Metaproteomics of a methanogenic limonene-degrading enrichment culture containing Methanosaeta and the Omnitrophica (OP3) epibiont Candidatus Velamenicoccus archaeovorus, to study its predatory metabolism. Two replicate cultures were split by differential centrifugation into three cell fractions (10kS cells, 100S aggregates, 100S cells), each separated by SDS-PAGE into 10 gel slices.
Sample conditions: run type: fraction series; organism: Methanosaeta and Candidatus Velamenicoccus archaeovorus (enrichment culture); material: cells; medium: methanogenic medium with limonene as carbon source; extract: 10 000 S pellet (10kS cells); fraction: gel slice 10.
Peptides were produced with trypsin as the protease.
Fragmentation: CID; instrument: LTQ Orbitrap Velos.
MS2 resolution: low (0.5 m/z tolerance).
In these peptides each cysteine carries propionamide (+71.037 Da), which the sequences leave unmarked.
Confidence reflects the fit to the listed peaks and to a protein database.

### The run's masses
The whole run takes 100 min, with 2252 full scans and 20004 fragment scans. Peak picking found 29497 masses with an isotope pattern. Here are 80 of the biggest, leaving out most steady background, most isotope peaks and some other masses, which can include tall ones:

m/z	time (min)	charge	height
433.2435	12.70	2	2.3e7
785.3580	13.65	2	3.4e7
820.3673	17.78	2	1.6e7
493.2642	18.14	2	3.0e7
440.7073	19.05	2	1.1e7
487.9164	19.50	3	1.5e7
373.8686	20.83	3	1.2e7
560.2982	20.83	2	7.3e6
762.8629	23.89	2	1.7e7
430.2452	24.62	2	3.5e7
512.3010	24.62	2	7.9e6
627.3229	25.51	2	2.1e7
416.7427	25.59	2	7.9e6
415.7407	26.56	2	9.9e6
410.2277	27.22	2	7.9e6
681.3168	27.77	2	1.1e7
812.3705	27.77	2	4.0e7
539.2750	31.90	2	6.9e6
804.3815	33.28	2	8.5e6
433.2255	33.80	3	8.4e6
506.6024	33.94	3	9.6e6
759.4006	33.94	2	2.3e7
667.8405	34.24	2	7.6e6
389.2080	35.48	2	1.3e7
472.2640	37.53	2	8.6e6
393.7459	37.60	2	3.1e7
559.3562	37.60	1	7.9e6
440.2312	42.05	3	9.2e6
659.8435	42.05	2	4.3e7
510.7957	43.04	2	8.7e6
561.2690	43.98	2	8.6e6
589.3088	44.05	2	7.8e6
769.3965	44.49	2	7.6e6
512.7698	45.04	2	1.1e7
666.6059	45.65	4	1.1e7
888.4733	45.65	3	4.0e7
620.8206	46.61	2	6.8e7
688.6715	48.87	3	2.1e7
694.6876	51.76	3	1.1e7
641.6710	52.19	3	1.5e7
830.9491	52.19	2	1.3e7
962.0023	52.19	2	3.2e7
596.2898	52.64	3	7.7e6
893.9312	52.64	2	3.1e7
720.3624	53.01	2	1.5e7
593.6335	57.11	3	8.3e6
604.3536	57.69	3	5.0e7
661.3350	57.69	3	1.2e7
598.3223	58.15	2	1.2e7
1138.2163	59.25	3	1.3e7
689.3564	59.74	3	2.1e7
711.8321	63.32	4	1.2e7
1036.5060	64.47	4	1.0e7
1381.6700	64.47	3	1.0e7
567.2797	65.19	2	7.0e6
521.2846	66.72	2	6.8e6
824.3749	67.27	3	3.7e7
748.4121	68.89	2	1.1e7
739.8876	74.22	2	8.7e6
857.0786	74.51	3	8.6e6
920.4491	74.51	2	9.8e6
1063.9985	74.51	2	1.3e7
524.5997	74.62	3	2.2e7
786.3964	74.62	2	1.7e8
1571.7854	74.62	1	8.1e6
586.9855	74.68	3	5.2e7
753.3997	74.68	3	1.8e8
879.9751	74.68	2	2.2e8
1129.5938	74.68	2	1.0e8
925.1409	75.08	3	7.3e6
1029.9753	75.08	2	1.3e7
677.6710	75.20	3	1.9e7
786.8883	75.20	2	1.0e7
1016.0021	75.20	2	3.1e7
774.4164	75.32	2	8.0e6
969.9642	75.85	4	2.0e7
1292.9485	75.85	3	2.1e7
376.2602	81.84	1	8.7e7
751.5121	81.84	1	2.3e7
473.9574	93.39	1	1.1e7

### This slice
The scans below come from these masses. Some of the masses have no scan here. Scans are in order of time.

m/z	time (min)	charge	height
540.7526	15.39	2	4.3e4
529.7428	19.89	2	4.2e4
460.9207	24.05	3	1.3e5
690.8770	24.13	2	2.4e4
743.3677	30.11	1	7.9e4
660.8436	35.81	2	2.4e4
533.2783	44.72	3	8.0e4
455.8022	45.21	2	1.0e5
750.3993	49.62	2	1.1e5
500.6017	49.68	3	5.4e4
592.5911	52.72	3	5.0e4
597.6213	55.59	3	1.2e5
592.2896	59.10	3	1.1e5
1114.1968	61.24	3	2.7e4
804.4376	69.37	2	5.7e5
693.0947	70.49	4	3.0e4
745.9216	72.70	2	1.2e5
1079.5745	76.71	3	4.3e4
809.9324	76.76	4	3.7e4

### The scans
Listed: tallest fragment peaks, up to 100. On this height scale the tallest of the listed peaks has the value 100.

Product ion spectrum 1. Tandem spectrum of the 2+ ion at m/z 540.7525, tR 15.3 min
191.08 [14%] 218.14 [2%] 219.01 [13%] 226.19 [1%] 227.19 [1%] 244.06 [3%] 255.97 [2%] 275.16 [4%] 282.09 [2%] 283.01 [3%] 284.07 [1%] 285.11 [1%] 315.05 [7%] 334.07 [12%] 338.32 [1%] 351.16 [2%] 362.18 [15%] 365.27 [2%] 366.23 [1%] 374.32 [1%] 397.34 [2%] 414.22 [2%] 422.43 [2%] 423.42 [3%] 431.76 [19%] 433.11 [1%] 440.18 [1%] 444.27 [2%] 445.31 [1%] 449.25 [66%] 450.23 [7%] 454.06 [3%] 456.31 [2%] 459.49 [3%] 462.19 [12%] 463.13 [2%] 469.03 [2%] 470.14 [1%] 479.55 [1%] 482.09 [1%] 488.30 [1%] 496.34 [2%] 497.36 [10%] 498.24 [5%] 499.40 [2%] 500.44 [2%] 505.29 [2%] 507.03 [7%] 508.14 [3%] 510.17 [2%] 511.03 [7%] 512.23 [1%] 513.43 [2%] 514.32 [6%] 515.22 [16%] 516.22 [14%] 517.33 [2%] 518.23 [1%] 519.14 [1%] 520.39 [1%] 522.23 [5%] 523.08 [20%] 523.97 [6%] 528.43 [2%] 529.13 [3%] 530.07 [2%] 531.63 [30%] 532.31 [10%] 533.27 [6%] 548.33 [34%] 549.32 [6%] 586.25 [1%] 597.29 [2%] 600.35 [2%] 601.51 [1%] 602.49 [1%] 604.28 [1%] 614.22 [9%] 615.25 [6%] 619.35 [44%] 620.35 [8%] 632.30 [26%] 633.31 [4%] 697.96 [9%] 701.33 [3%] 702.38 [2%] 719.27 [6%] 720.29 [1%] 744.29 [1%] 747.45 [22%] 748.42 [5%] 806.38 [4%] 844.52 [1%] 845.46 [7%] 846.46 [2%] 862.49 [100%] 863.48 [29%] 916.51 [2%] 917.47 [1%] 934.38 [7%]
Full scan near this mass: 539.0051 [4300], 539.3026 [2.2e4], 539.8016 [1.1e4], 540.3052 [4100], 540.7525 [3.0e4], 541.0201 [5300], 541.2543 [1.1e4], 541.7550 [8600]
Fragment matches: 218.14: y2 +AK, 275.16: y3 +G, 362.18: y4 +S, 449.25: y5 +S, 548.33: y6 +V, 619.35: y7 +A, 747.45: y8 +Q, 862.49: y9 +D, 431.76: y9++, 497.36: y10++ +M, 219.01: b2 +SM, 334.07: b3 +D, 462.19: b4 +Q, 533.27: b5 +A, 632.30: b6 +V, 719.27: b7 +S, 806.38: b8 +S, 934.38: b10 +GA, 444.27: b4-H2O, 515.22: b5-H2O, 614.22: b6-H2O, 701.33: b7-H2O, 191.08: a2, 531.63: precursor-H2O++, 450.23: y5 iso1, 463.13: b4 iso1, 549.32: y6 iso1, 620.35: y7 iso1, 633.31: b6 iso1, 720.29: b7 iso1, 748.42: y8 iso1, 863.48: y9 iso1
Proposed peptide: SMDQAVSSGAK 0.99

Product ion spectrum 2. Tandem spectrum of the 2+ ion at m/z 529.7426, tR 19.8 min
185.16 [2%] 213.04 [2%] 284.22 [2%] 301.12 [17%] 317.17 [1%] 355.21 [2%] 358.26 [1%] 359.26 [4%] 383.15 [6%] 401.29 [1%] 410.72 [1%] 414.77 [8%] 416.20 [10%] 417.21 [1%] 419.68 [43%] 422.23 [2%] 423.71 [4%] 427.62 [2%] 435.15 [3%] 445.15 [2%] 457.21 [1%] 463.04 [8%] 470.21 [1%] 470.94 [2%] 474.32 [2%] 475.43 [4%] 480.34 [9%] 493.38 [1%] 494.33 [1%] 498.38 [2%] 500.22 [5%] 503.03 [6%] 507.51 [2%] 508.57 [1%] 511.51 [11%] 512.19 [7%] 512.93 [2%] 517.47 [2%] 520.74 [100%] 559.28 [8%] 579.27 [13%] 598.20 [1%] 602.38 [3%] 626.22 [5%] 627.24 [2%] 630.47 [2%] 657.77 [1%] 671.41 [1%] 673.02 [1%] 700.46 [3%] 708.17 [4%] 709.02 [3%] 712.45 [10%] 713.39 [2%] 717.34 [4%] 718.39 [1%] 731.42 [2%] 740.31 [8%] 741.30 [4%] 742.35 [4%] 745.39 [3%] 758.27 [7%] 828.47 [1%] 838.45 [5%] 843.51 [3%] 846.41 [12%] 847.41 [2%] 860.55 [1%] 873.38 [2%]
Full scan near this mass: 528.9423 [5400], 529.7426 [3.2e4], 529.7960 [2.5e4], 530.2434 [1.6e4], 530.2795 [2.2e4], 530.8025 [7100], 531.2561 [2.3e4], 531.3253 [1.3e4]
Fragment matches: 301.12: y3 +PGK, 416.20: y4 +D, 579.27: y5 +Y, 843.51: y7 +TY, 480.34: b4, 758.27: b6 +YD, 626.22: b5-NH3, 740.31: b6-H2O, 520.74: precursor-H2O++, 417.21: y4 iso1, 627.24: b5-NH3 iso1
Proposed peptide: QSTYYDPGK 0.99

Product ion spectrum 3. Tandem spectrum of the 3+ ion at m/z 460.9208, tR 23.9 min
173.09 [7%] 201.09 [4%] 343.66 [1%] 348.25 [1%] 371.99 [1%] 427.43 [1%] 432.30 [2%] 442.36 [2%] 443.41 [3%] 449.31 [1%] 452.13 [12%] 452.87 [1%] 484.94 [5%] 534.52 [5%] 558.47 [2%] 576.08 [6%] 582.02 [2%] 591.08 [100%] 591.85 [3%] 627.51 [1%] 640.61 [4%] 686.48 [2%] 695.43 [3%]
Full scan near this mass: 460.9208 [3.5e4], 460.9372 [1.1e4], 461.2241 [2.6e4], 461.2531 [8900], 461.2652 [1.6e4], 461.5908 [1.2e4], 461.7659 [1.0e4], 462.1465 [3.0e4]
Fragment matches: 484.94: y10++, 534.52: y11++ +V, 591.08: y12++ +L, 640.61: y13++ +V, 201.09: b2 +TV, 582.02: y12-H2O++, 173.09: a2
Proposed peptide: TVLVHGGGPSISEK 0.90

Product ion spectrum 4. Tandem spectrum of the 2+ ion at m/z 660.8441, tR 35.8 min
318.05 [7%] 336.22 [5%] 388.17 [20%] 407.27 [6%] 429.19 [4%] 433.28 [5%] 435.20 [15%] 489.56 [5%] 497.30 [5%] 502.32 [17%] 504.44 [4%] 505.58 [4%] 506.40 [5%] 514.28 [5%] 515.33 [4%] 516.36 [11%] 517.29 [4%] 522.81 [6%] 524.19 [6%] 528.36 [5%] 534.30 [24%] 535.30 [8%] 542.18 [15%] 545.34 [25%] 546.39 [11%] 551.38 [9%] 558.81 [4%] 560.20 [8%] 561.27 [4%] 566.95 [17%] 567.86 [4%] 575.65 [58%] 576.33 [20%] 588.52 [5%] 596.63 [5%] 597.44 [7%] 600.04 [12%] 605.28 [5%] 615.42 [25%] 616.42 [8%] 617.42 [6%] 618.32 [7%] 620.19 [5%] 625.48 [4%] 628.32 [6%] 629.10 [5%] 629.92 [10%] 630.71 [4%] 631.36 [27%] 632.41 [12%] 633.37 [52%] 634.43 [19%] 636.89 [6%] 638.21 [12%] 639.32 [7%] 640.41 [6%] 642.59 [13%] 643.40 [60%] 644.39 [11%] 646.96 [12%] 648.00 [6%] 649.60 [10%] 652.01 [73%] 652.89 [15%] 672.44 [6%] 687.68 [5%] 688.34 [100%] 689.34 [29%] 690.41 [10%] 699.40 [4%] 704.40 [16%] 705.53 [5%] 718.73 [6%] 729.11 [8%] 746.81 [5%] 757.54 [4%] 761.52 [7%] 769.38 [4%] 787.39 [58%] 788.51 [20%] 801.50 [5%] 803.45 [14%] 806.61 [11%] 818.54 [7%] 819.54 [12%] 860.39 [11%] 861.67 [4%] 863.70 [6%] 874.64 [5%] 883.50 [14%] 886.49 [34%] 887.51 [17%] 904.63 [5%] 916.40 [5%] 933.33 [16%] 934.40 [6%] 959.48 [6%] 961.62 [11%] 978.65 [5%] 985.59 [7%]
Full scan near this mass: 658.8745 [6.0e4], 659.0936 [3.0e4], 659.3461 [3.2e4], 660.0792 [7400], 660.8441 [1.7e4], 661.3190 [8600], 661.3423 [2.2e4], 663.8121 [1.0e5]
Fragment matches: 388.17: y4, 502.32: y5 +N, 631.36: y6 +E, 688.34: y7 +G, 787.39: y8 +V, 886.49: y9 +V, 985.59: y10 +V, 566.95: y11++ +F, 336.22: b3 +TSF, 435.20: b4 +V, 534.30: b5 +V, 633.37: b6 +V, 819.54: b8 +GE, 769.38: y8-H2O, 516.36: b5-H2O, 615.42: b6-H2O, 672.44: b7-H2O, 801.50: b8-H2O, 916.40: b9-NH3, 407.27: a4, 506.40: a5, 652.01: precursor-H2O++, 535.30: b5 iso1, 616.42: b6-H2O iso1, 632.41: y6 iso1, 634.43: b6 iso1, 689.34: y7 iso1, 788.51: y8 iso1, 887.51: y9 iso1
Proposed peptide: TSFVVVGENPGSK 0.99

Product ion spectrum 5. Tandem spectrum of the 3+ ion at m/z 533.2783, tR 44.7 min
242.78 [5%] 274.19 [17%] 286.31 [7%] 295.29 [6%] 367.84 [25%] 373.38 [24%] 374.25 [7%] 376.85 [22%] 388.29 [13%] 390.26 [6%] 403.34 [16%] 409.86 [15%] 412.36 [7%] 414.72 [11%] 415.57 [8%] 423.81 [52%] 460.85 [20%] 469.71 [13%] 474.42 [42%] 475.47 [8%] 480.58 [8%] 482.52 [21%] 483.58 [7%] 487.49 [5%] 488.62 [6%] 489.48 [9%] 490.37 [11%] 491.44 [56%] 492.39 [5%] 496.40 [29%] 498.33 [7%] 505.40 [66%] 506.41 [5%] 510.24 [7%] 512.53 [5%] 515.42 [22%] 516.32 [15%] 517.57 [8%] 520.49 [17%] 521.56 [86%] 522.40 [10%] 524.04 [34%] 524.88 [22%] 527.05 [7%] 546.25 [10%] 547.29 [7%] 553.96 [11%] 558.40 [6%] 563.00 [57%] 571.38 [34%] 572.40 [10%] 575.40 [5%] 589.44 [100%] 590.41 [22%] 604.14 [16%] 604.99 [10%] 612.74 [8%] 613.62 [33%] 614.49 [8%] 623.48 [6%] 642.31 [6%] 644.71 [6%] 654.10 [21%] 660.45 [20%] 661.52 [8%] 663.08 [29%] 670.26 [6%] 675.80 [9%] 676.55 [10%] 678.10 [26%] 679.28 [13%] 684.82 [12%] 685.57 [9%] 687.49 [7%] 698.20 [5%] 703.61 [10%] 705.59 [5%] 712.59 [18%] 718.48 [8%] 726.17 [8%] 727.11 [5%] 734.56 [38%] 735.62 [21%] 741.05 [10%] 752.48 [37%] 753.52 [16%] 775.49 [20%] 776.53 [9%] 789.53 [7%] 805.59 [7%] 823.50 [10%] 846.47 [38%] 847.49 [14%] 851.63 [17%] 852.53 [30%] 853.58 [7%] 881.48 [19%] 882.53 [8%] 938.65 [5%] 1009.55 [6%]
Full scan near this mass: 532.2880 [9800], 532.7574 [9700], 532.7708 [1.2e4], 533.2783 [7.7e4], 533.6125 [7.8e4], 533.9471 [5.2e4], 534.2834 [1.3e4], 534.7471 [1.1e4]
Fragment matches: none made
Proposed peptide: no reliable match

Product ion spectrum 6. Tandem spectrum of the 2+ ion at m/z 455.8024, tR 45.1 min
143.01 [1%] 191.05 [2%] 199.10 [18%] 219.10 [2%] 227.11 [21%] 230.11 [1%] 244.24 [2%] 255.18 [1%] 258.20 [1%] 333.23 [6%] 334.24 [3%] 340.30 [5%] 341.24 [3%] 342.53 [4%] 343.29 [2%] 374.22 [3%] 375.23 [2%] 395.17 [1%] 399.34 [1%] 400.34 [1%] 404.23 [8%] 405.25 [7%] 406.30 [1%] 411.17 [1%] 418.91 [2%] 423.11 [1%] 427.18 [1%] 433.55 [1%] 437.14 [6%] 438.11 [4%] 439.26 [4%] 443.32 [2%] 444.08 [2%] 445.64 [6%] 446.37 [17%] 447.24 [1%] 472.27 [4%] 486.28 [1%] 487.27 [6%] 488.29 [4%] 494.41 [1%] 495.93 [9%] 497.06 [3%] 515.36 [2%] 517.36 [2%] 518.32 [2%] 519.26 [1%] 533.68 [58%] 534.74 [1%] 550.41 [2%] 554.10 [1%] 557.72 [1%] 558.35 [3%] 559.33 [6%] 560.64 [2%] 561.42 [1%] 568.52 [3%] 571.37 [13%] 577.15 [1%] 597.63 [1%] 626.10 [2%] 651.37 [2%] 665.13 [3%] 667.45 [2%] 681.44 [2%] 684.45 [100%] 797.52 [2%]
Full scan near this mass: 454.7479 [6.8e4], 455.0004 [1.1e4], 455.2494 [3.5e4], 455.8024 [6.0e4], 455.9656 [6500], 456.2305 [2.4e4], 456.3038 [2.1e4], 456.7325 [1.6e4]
Fragment matches: 244.24: y2 +PK, 472.27: y4 +EV, 571.37: y5 +V, 684.45: y6 +L, 340.30: b3 +LIL, 568.52: b5 +VE, 199.10: a2, 227.11: b2 or y2-NH3
Proposed peptide: LILVEVPK 0.99

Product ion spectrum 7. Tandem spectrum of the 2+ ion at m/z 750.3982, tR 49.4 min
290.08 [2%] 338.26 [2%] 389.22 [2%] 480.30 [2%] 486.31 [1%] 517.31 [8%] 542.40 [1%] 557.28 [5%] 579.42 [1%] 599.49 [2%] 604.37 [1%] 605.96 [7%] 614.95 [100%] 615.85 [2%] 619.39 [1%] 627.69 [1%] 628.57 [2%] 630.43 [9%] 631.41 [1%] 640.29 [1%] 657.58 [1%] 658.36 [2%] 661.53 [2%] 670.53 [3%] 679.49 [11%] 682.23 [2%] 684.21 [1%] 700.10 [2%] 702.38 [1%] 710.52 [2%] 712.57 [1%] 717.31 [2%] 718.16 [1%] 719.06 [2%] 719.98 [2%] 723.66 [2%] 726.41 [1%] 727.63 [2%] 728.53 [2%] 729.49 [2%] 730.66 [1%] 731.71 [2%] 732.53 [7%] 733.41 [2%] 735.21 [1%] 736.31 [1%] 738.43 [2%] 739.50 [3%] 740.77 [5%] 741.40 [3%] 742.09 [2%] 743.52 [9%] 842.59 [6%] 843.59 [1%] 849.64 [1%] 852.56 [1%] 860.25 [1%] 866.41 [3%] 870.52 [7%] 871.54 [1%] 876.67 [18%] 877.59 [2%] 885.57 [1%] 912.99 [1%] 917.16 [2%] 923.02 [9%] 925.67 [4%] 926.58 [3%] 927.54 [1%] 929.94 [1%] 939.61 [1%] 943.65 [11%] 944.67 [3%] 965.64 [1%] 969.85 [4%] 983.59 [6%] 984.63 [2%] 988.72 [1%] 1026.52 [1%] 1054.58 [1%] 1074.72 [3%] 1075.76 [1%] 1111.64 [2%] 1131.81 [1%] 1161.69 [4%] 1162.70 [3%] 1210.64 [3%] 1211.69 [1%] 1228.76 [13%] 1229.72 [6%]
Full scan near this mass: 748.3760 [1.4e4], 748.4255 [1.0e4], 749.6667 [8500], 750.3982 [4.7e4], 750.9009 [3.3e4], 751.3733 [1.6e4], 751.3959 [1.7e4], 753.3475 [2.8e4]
Fragment matches: 517.31: y4, 630.43: y5 +I, 743.52: y6 +I, 842.59: y7 +V, 943.65: y8 +T, 1074.72: y9 +M, 1228.76: y11 +PG, 614.95: y11++, 679.49: y12++ +E, 557.28: b6, 658.36: b7 +T, 870.52: b9 +VI, 983.59: b10 +I, 925.67: y8-H2O, 739.50: b8-H2O, 741.40: precursor-H2O++, 631.41: y5 iso1, 843.59: y7 iso1, 871.54: b9 iso1, 944.67: y8 iso1, 984.63: b10 iso1, 1075.76: y9 iso1, 1229.72: y11 iso1
Proposed peptide: AAEPGMTVIIQVDR 0.99

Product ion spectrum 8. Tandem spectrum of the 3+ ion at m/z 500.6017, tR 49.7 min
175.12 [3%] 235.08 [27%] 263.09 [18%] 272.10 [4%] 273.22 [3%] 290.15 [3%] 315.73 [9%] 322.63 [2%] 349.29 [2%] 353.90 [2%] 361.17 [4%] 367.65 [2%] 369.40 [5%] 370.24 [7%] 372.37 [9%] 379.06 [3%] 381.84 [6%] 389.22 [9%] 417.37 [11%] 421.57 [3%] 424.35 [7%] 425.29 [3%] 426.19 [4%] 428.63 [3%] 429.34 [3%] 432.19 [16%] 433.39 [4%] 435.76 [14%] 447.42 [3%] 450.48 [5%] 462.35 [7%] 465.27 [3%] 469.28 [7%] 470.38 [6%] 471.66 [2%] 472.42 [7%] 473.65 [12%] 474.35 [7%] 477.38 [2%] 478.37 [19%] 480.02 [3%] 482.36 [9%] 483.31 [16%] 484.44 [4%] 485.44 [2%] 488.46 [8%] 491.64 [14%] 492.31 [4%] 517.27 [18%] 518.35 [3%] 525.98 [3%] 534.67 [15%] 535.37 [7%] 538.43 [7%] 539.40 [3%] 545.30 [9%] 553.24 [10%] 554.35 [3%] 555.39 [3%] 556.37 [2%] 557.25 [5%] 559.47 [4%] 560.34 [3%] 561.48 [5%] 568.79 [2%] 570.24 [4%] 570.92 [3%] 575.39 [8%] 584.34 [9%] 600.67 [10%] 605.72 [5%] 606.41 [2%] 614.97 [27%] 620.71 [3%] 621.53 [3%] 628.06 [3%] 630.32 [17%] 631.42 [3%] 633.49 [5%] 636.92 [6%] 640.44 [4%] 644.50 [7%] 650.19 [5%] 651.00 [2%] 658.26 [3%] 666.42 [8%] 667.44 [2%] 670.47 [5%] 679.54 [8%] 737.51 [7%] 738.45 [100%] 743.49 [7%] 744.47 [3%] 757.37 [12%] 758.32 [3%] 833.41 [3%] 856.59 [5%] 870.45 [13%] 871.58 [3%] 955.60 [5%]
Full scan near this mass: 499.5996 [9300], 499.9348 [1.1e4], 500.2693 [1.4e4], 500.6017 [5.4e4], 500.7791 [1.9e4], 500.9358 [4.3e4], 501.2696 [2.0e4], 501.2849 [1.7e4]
The same neutral mass as scan 7, in a different charge state and at about the same time. The peaks in common include scan 7's b6, b7, b9, y4, y5, y6 and y11++.
Fragment matches: 175.12: y1 +R, 290.15: y2 +D, 389.22: y3 +V, 517.27: y4 +Q, 630.32: y5 +I, 315.73: y5++, 743.49: y6 +I, 372.37: y6++, 614.97: y11++, 426.19: b5, 557.25: b6 +M, 658.26: b7 +T, 757.37: b8 +V, 870.45: b9 +I, 435.76: b9++, 483.31: b10-H2O++, 518.35: y4 iso1, 631.42: y5 iso1, 744.47: y6 iso1, 758.32: b8 iso1, 871.58: b9 iso1
Proposed peptide: AAEPGMTVIIQVDR 0.99

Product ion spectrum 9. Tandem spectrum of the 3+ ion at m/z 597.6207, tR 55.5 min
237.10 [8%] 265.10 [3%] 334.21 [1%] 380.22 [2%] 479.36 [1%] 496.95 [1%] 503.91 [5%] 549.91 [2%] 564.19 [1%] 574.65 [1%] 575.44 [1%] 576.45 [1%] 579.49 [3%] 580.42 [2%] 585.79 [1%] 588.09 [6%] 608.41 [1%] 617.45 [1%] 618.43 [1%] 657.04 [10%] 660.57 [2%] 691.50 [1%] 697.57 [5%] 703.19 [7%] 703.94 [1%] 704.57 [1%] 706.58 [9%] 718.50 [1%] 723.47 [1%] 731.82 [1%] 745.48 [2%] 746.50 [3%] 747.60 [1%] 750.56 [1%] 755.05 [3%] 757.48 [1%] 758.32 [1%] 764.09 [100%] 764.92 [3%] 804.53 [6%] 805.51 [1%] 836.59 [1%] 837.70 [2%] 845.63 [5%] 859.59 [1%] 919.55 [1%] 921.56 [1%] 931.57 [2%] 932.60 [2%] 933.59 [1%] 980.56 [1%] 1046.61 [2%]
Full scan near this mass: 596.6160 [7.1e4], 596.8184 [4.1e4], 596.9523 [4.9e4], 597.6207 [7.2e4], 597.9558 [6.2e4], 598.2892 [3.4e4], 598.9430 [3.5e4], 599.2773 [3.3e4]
Fragment matches: 657.04: y11++, 706.58: y12++ +V, 764.09: y13++ +D, 845.63: y14++ +Y, 265.10: b2 +TY, 697.57: y12-H2O++, 755.05: y13-H2O++, 237.10: a2
Proposed peptide: TYDVVDYVLN(+0.98)GEM(+15.99)KK 0.95

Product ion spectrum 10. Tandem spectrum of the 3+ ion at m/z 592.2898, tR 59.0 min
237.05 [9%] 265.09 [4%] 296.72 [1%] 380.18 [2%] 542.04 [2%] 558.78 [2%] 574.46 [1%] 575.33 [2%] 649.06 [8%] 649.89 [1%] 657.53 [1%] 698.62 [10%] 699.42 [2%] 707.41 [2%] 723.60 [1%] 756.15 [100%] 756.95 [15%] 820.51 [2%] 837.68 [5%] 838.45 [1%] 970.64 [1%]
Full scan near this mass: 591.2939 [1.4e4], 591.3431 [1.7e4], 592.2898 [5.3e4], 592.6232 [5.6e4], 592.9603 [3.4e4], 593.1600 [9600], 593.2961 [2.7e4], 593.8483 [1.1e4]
Against scan 9, the neutral mass is about 15.99 Da lighter. The peaks in common include that scan's b2. Shifted by that mass, divided by the ion's charge: scan 9's y11++ to 649.06, y12++ to 698.62, y13++ to 756.15, y14++ to 837.68.
Fragment matches: 707.41: y6, 820.51: y7 +L, 649.06: y11++, 698.62: y12++ +V, 756.15: y13++ +D, 837.68: y14++ +Y, 265.09: b2 +TY, 380.18: b3 +D, 237.05: a2
Proposed peptide: TYDVVDYVLN(+0.98)GEMKK 0.98

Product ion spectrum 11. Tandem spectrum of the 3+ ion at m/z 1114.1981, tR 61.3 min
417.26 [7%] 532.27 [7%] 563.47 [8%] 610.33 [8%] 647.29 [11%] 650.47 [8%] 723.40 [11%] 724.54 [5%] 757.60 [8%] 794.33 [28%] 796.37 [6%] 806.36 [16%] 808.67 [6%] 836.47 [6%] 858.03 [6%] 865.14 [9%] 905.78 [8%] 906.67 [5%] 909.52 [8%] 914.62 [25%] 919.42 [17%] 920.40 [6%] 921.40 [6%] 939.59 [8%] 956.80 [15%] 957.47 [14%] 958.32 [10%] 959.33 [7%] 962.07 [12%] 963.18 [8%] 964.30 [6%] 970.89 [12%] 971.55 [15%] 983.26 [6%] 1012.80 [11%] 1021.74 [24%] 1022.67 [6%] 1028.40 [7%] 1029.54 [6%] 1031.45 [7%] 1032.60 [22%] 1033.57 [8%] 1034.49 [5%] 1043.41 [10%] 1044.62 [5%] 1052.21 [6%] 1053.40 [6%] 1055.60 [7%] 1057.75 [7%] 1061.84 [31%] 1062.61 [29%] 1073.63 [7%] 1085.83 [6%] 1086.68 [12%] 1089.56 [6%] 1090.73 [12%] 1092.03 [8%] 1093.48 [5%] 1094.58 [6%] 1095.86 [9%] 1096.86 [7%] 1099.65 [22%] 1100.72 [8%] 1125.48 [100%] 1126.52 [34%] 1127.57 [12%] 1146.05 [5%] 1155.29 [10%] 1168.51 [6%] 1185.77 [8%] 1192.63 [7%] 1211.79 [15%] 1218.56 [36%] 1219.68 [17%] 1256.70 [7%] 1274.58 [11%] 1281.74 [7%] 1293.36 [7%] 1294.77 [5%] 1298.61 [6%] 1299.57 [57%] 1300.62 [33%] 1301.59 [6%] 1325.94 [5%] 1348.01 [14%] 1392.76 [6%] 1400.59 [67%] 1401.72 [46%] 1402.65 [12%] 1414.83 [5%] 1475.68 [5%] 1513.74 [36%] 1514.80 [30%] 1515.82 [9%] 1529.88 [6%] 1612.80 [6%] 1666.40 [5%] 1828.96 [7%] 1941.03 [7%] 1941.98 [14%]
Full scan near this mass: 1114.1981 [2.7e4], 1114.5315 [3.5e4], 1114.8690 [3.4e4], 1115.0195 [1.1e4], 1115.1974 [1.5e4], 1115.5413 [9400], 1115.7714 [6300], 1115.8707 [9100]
Fragment matches: 417.26: y3 +NQR, 532.27: y4 +D, 647.29: y5 +D, 794.33: y6 +F, 957.47: y7 +Y, 1028.40: y8 +A, 1125.48: y9 +P, 563.47: y9++, 1299.57: y10 +C, 650.47: y10++, 1400.59: y11 +T, 1513.74: y12 +I, 1612.80: y13 +V, 1061.84: y18++, 1155.29: y20++ +GE, 1211.79: y21++ +L, 1293.36: y22++ +Y, 919.42: b8, 1032.60: b9 +L, 1089.56: b10 +G, 1218.56: b11 +E, 1414.83: b13 +PV, 865.14: b16++ +NEA, 914.62: b17++ +V, 1941.03: b18 +I, 970.89: b18++, 1021.74: b19++ +T, 1192.63: b22++ +CPA, 1274.58: b23++ +Y, 1348.01: b24++ +F, 1146.05: y20-H2O++, 1298.61: b12-NH3, 962.07: b18-H2O++, 1099.65: b20-H2O++, 920.40: b8 iso1, 958.32: y7 iso1, 1033.57: b9 iso1, 1219.68: b11 iso1, 1300.62: y10 iso1, 1401.72: y11 iso1, 1514.80: y12 iso1
Proposed peptide: IKQDAEAYLGEPVNEAVITCPAYFDDNQR 0.99

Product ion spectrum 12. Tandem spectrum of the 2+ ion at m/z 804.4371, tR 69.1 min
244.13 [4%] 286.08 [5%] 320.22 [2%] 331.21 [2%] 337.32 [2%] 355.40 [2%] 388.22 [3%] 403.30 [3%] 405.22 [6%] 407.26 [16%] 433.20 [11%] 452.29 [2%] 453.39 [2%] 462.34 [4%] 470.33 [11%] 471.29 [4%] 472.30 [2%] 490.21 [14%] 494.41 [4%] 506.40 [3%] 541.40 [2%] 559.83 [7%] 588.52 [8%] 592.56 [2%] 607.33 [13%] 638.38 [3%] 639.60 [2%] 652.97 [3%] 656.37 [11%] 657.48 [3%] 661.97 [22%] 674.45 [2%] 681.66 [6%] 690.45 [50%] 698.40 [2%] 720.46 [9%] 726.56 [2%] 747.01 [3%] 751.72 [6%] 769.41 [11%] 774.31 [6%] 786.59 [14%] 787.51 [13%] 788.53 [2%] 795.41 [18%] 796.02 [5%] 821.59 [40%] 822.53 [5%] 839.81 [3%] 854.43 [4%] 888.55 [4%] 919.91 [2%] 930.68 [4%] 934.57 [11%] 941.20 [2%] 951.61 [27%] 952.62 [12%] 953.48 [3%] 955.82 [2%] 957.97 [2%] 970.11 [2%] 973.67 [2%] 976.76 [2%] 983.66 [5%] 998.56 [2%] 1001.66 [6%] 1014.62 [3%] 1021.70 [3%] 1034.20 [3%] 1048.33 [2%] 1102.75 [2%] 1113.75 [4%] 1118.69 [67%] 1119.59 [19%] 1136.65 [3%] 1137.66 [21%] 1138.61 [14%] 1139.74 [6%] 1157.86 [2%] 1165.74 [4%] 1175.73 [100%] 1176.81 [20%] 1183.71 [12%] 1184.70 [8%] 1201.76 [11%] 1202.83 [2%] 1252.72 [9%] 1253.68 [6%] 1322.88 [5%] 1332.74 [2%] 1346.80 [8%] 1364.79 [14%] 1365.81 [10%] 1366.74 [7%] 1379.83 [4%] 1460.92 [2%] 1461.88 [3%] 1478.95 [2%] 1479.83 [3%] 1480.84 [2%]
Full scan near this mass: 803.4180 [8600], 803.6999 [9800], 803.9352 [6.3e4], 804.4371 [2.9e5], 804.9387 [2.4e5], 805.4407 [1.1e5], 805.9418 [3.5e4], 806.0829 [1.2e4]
Fragment matches: 244.13: y2 +PK, 407.26: y3 +Y, 506.40: y4 +V, 607.33: y5 +T, 720.46: y6 +L, 821.59: y7 +T, 934.57: y8 +I, 1021.70: y9 +S, 1118.69: y10 +P, 1175.73: y11 +G, 588.52: y11++, 1322.88: y12 +F, 661.97: y12++, 1379.83: y13 +G, 690.45: y13++, 747.01: y14++ +L, 286.08: b3 +DLG, 433.20: b4 +F, 490.21: b5 +G, 674.45: b7 +PS, 888.55: b9 +IT, 1001.66: b10 +L, 1102.75: b11 +T, 1201.76: b12 +V, 1364.79: b13 +Y, 1461.88: b14 +P, 656.37: b7-H2O, 769.41: b8-H2O, 983.66: b10-H2O, 1183.71: b12-H2O, 1346.80: b13-H2O, 405.22: a4, 462.34: a5, 795.41: precursor-H2O++, 657.48: b7-H2O iso1, 822.53: y7 iso1, 1119.59: y10 iso1, 1176.81: y11 iso1, 1184.70: b12-H2O iso1, 1202.83: b12 iso1, 1365.81: b13 iso1
Proposed peptide: DLGFGPSITLTVYPK 0.99

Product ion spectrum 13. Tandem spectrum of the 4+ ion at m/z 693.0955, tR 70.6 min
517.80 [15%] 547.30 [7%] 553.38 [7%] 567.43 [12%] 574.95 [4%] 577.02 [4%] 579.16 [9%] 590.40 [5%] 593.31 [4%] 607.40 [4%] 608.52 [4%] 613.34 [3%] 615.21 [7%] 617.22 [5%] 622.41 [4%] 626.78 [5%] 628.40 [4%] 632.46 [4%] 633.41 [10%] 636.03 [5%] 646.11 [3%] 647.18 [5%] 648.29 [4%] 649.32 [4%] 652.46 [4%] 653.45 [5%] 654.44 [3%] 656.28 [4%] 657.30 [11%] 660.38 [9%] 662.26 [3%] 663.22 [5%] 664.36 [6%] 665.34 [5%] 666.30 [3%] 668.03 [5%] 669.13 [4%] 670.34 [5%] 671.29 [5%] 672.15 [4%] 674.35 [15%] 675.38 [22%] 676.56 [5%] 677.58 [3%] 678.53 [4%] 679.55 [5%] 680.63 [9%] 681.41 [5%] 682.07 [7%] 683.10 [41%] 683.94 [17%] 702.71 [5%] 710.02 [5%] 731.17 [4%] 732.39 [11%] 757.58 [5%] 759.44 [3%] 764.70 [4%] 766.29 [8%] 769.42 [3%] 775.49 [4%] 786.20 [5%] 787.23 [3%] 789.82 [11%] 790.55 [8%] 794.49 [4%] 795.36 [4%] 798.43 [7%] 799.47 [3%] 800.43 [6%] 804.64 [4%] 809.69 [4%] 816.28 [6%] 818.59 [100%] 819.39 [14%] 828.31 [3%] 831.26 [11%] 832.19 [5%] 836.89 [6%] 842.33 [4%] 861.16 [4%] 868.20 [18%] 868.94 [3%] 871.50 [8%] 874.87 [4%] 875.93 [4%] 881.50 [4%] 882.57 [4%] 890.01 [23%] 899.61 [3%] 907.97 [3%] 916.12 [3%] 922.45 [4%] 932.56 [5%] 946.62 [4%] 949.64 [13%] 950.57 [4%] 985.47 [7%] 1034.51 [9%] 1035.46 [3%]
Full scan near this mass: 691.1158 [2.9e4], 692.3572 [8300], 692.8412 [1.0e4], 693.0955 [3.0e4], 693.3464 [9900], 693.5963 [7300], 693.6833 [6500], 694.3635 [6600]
Fragment matches: 683.10: y12++, 732.39: y13++ +V, 789.82: y14++ +D, 818.59: y15++ +G, 868.20: y16++ +V, 579.16: y16+++, 949.64: y17++ +Y, 633.41: y17+++, 657.30: y18+++ +A, 800.43: b7, 871.50: b8 +A, 517.80: b9++ +Y, 567.43: b10++ +V, 1034.51: b9 or y19++
Proposed peptide: DKGWDVVAYVGDVGQGEDFSLVEKR as its M+1 isotope 0.90

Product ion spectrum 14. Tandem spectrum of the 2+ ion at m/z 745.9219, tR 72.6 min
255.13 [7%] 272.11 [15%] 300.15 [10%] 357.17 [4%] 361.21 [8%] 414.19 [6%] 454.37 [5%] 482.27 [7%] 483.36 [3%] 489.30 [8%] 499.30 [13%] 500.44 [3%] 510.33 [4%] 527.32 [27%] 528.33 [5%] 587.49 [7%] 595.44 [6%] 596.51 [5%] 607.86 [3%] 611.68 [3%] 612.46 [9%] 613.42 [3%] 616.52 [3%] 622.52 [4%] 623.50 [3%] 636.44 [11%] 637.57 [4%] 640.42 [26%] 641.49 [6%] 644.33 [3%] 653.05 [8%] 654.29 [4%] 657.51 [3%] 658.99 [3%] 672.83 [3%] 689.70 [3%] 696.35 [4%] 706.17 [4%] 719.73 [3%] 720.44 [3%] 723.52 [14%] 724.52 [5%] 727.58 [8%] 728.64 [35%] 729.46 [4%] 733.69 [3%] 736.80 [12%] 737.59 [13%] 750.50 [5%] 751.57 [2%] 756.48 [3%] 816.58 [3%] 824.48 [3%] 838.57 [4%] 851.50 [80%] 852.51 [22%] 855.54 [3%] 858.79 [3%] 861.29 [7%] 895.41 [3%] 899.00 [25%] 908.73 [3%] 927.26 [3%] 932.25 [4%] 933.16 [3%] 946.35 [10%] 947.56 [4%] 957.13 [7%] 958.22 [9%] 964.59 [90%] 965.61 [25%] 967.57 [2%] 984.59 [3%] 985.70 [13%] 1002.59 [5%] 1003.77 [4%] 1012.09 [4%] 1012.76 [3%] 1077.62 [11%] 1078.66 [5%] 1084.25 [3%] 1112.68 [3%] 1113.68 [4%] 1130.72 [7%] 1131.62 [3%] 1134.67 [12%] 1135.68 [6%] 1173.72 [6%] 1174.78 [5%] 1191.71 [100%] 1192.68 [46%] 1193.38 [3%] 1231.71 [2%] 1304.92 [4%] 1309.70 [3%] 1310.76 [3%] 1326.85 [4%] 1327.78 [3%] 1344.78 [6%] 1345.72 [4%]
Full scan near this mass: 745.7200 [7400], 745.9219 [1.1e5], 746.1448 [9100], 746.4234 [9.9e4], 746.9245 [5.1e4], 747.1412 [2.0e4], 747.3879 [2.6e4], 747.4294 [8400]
Fragment matches: 361.21: y3 +TIK, 489.30: y4 +Q, 636.44: y5 +F, 750.50: y6 +N, 851.50: y7 +T, 964.59: y8 +L, 1077.62: y9 +L, 1134.67: y10 +G, 1191.71: y11 +G, 653.05: y12++ +L, 300.15: b2 +WL, 357.17: b3 +G, 414.19: b4 +G, 527.32: b5 +L, 640.42: b6 +L, 855.54: b8 +TN, 1002.59: b9 +F, 1130.72: b10 +Q, 1231.71: b11 +T, 1344.78: b12 +I, 1173.72: y11-H2O, 723.52: b7-H2O, 838.57: b8-NH3, 984.59: b9-H2O, 1112.68: b10-H2O, 1113.68: b10-NH3, 272.11: a2, 499.30: a5, 612.46: a6, 736.80: precursor-H2O++, 528.33: b5 iso1, 637.57: y5 iso1, 641.49: b6 iso1, 724.52: b7-H2O iso1, 751.57: y6 iso1, 852.51: y7 iso1, 965.61: y8 iso1, 1003.77: b9 iso1, 1078.66: y9 iso1, 1131.62: b10 iso1, 1135.68: y10 iso1, 1174.78: y11-H2O iso1, 1192.68: y11 iso1, 1345.72: b12 iso1
Proposed peptide: WLGGLLTNFQTIK 0.99

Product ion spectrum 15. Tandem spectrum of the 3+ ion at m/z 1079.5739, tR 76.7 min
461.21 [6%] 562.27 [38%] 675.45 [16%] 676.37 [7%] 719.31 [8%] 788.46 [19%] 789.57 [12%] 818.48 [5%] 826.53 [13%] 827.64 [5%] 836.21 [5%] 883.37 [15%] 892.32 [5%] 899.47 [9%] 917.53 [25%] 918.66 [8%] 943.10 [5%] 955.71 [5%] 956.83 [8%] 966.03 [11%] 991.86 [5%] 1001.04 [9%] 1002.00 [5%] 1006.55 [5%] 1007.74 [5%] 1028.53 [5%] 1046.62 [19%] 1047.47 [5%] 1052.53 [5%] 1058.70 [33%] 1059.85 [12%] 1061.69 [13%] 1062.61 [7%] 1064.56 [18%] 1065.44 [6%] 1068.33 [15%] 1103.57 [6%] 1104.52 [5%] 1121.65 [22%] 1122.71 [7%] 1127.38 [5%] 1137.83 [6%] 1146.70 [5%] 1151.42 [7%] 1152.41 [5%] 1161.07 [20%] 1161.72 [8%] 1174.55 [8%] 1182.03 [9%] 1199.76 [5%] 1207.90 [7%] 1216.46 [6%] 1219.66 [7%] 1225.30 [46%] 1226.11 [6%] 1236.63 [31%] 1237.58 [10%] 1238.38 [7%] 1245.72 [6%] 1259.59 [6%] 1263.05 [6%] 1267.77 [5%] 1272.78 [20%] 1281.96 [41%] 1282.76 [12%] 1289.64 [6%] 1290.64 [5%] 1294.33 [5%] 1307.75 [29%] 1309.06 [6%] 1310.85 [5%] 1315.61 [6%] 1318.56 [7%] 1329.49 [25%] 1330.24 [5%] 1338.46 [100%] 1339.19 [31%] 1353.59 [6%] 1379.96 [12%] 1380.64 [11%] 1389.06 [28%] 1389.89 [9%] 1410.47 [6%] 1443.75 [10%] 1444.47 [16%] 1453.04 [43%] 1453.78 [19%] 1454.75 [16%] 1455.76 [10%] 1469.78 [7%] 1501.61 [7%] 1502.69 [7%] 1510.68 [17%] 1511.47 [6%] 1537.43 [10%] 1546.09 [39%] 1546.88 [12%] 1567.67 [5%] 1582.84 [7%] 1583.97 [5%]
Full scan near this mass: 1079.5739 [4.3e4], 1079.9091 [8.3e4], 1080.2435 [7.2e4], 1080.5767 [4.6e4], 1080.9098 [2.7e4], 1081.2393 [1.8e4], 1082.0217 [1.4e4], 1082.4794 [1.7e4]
Fragment matches: 461.21: y4, 562.27: y5 +T, 675.45: y6 +L, 788.46: y7 +L, 917.53: y8 +E, 1064.56: y9 +F, 1121.65: y10 +G, 1236.63: y11 +D, 1307.75: y12 +A, 1454.75: y13 +F, 1410.47: y26++, 818.48: b8, 1174.55: b11 +EVK, 1469.78: b14 +PVV, 1582.84: b15 +L, 966.03: b18++ +SLF, 1001.04: b19++ +A, 1058.70: b20++ +D, 1161.07: b22++ +GF, 1225.30: b23++ +E, 1281.96: b24++ +L, 1338.46: b25++ +L, 1389.06: b26++ +T, 1453.04: b27++ +Q, 1546.09: b29++ +DA, 899.47: y8-H2O, 1103.57: y10-H2O, 1289.64: y12-H2O, 1028.53: b10-H2O, 826.53: b16-H2O++, 1272.78: b24-H2O++, 1329.49: b25-H2O++, 1379.96: b26-H2O++, 1443.75: b27-H2O++, 1046.62: b10 or y9-H2O, 676.37: y6 iso1, 918.66: y8 iso1, 1065.44: y9 iso1, 1104.52: y10-H2O iso1, 1122.71: y10 iso1, 1237.58: y11 iso1, 1455.76: y13 iso1, 1583.97: b15 iso1
Proposed peptide: AQAFLADTEVKPVVLSLFADGFELLTQDAK 0.99

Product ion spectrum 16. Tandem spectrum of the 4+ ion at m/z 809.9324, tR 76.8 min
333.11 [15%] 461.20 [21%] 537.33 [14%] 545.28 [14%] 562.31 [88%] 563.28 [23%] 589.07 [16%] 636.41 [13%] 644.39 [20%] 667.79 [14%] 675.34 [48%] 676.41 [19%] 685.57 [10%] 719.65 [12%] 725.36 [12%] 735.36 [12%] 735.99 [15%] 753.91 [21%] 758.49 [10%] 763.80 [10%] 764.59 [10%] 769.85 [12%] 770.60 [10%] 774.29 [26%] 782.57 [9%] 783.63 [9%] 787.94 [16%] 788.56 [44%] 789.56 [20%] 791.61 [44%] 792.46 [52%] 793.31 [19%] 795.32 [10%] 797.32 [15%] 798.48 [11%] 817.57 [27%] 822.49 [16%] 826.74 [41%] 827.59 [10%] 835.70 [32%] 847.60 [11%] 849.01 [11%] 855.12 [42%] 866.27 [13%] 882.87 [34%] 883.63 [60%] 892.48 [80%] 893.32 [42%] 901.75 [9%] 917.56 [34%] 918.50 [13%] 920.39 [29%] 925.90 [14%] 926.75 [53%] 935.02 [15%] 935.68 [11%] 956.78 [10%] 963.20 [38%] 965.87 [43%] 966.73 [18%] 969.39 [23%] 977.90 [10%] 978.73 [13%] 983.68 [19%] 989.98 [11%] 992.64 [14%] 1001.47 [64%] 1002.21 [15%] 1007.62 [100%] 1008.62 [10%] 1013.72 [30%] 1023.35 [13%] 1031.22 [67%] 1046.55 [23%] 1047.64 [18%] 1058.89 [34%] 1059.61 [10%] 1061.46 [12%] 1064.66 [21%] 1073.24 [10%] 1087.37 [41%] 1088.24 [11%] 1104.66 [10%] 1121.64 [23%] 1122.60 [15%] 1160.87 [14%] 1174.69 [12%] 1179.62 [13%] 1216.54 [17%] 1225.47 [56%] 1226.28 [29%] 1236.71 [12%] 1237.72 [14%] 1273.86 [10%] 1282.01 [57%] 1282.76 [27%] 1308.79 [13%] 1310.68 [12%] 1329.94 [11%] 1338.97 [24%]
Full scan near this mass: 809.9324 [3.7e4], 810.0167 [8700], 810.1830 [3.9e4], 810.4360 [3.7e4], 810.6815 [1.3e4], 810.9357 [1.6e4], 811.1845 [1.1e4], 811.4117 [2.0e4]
The same neutral mass as scan 15, in a different charge state and at about the same time. The peaks in common include that scan's y4, y5, y6, y7, y8, y9, y10 and y11.
Fragment matches: 333.11: y3 +DAK, 461.20: y4 +Q, 562.31: y5 +T, 675.34: y6 +L, 788.56: y7 +L, 917.56: y8 +E, 1064.66: y9 +F, 1121.64: y10 +G, 1236.71: y11 +D, 983.68: y18++, 1046.55: b10, 1174.69: b11 +K, 636.41: b12++ +P, 835.70: b16++, 892.48: b17++ +L, 965.87: b18++ +F, 1001.47: b19++ +A, 1058.89: b20++ +D, 1087.37: b21++ +G, 1160.87: b22++ +F, 1225.47: b23++ +E, 1282.01: b24++ +L, 563.28: y5 iso1, 676.41: y6 iso1, 789.56: y7 iso1, 918.50: y8 iso1, 1047.64: b10 iso1, 1122.60: y10 iso1
Proposed peptide: AQAFLADTEVKPVVLSLFADGFELLTQDAK 0.99

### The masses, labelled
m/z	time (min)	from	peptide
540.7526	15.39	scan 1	SMDQAVSSGAK
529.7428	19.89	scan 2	QSTYYDPGK
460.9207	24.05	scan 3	TVLVHGGGPSISEK
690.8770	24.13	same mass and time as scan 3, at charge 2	TVLVHGGGPSISEK
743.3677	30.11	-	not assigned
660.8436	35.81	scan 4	TSFVVVGENPGSK
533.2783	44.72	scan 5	not assigned
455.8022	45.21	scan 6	LILVEVPK
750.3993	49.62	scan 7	AAEPGMTVIIQVDR
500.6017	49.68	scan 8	AAEPGMTVIIQVDR
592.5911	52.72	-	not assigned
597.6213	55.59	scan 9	TYDVVDYVLN(+0.98)GEM(+15.99)KK
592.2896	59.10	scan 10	TYDVVDYVLN(+0.98)GEMKK
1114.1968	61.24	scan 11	IKQDAEAYLGEPVNEAVITCPAYFDDNQR
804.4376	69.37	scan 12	DLGFGPSITLTVYPK
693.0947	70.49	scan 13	DKGWDVVAYVGDVGQGEDFSLVEKR as its M+1 isotope
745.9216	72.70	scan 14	WLGGLLTNFQTIK
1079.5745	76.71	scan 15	AQAFLADTEVKPVVLSLFADGFELLTQDAK
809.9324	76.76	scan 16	AQAFLADTEVKPVVLSLFADGFELLTQDAK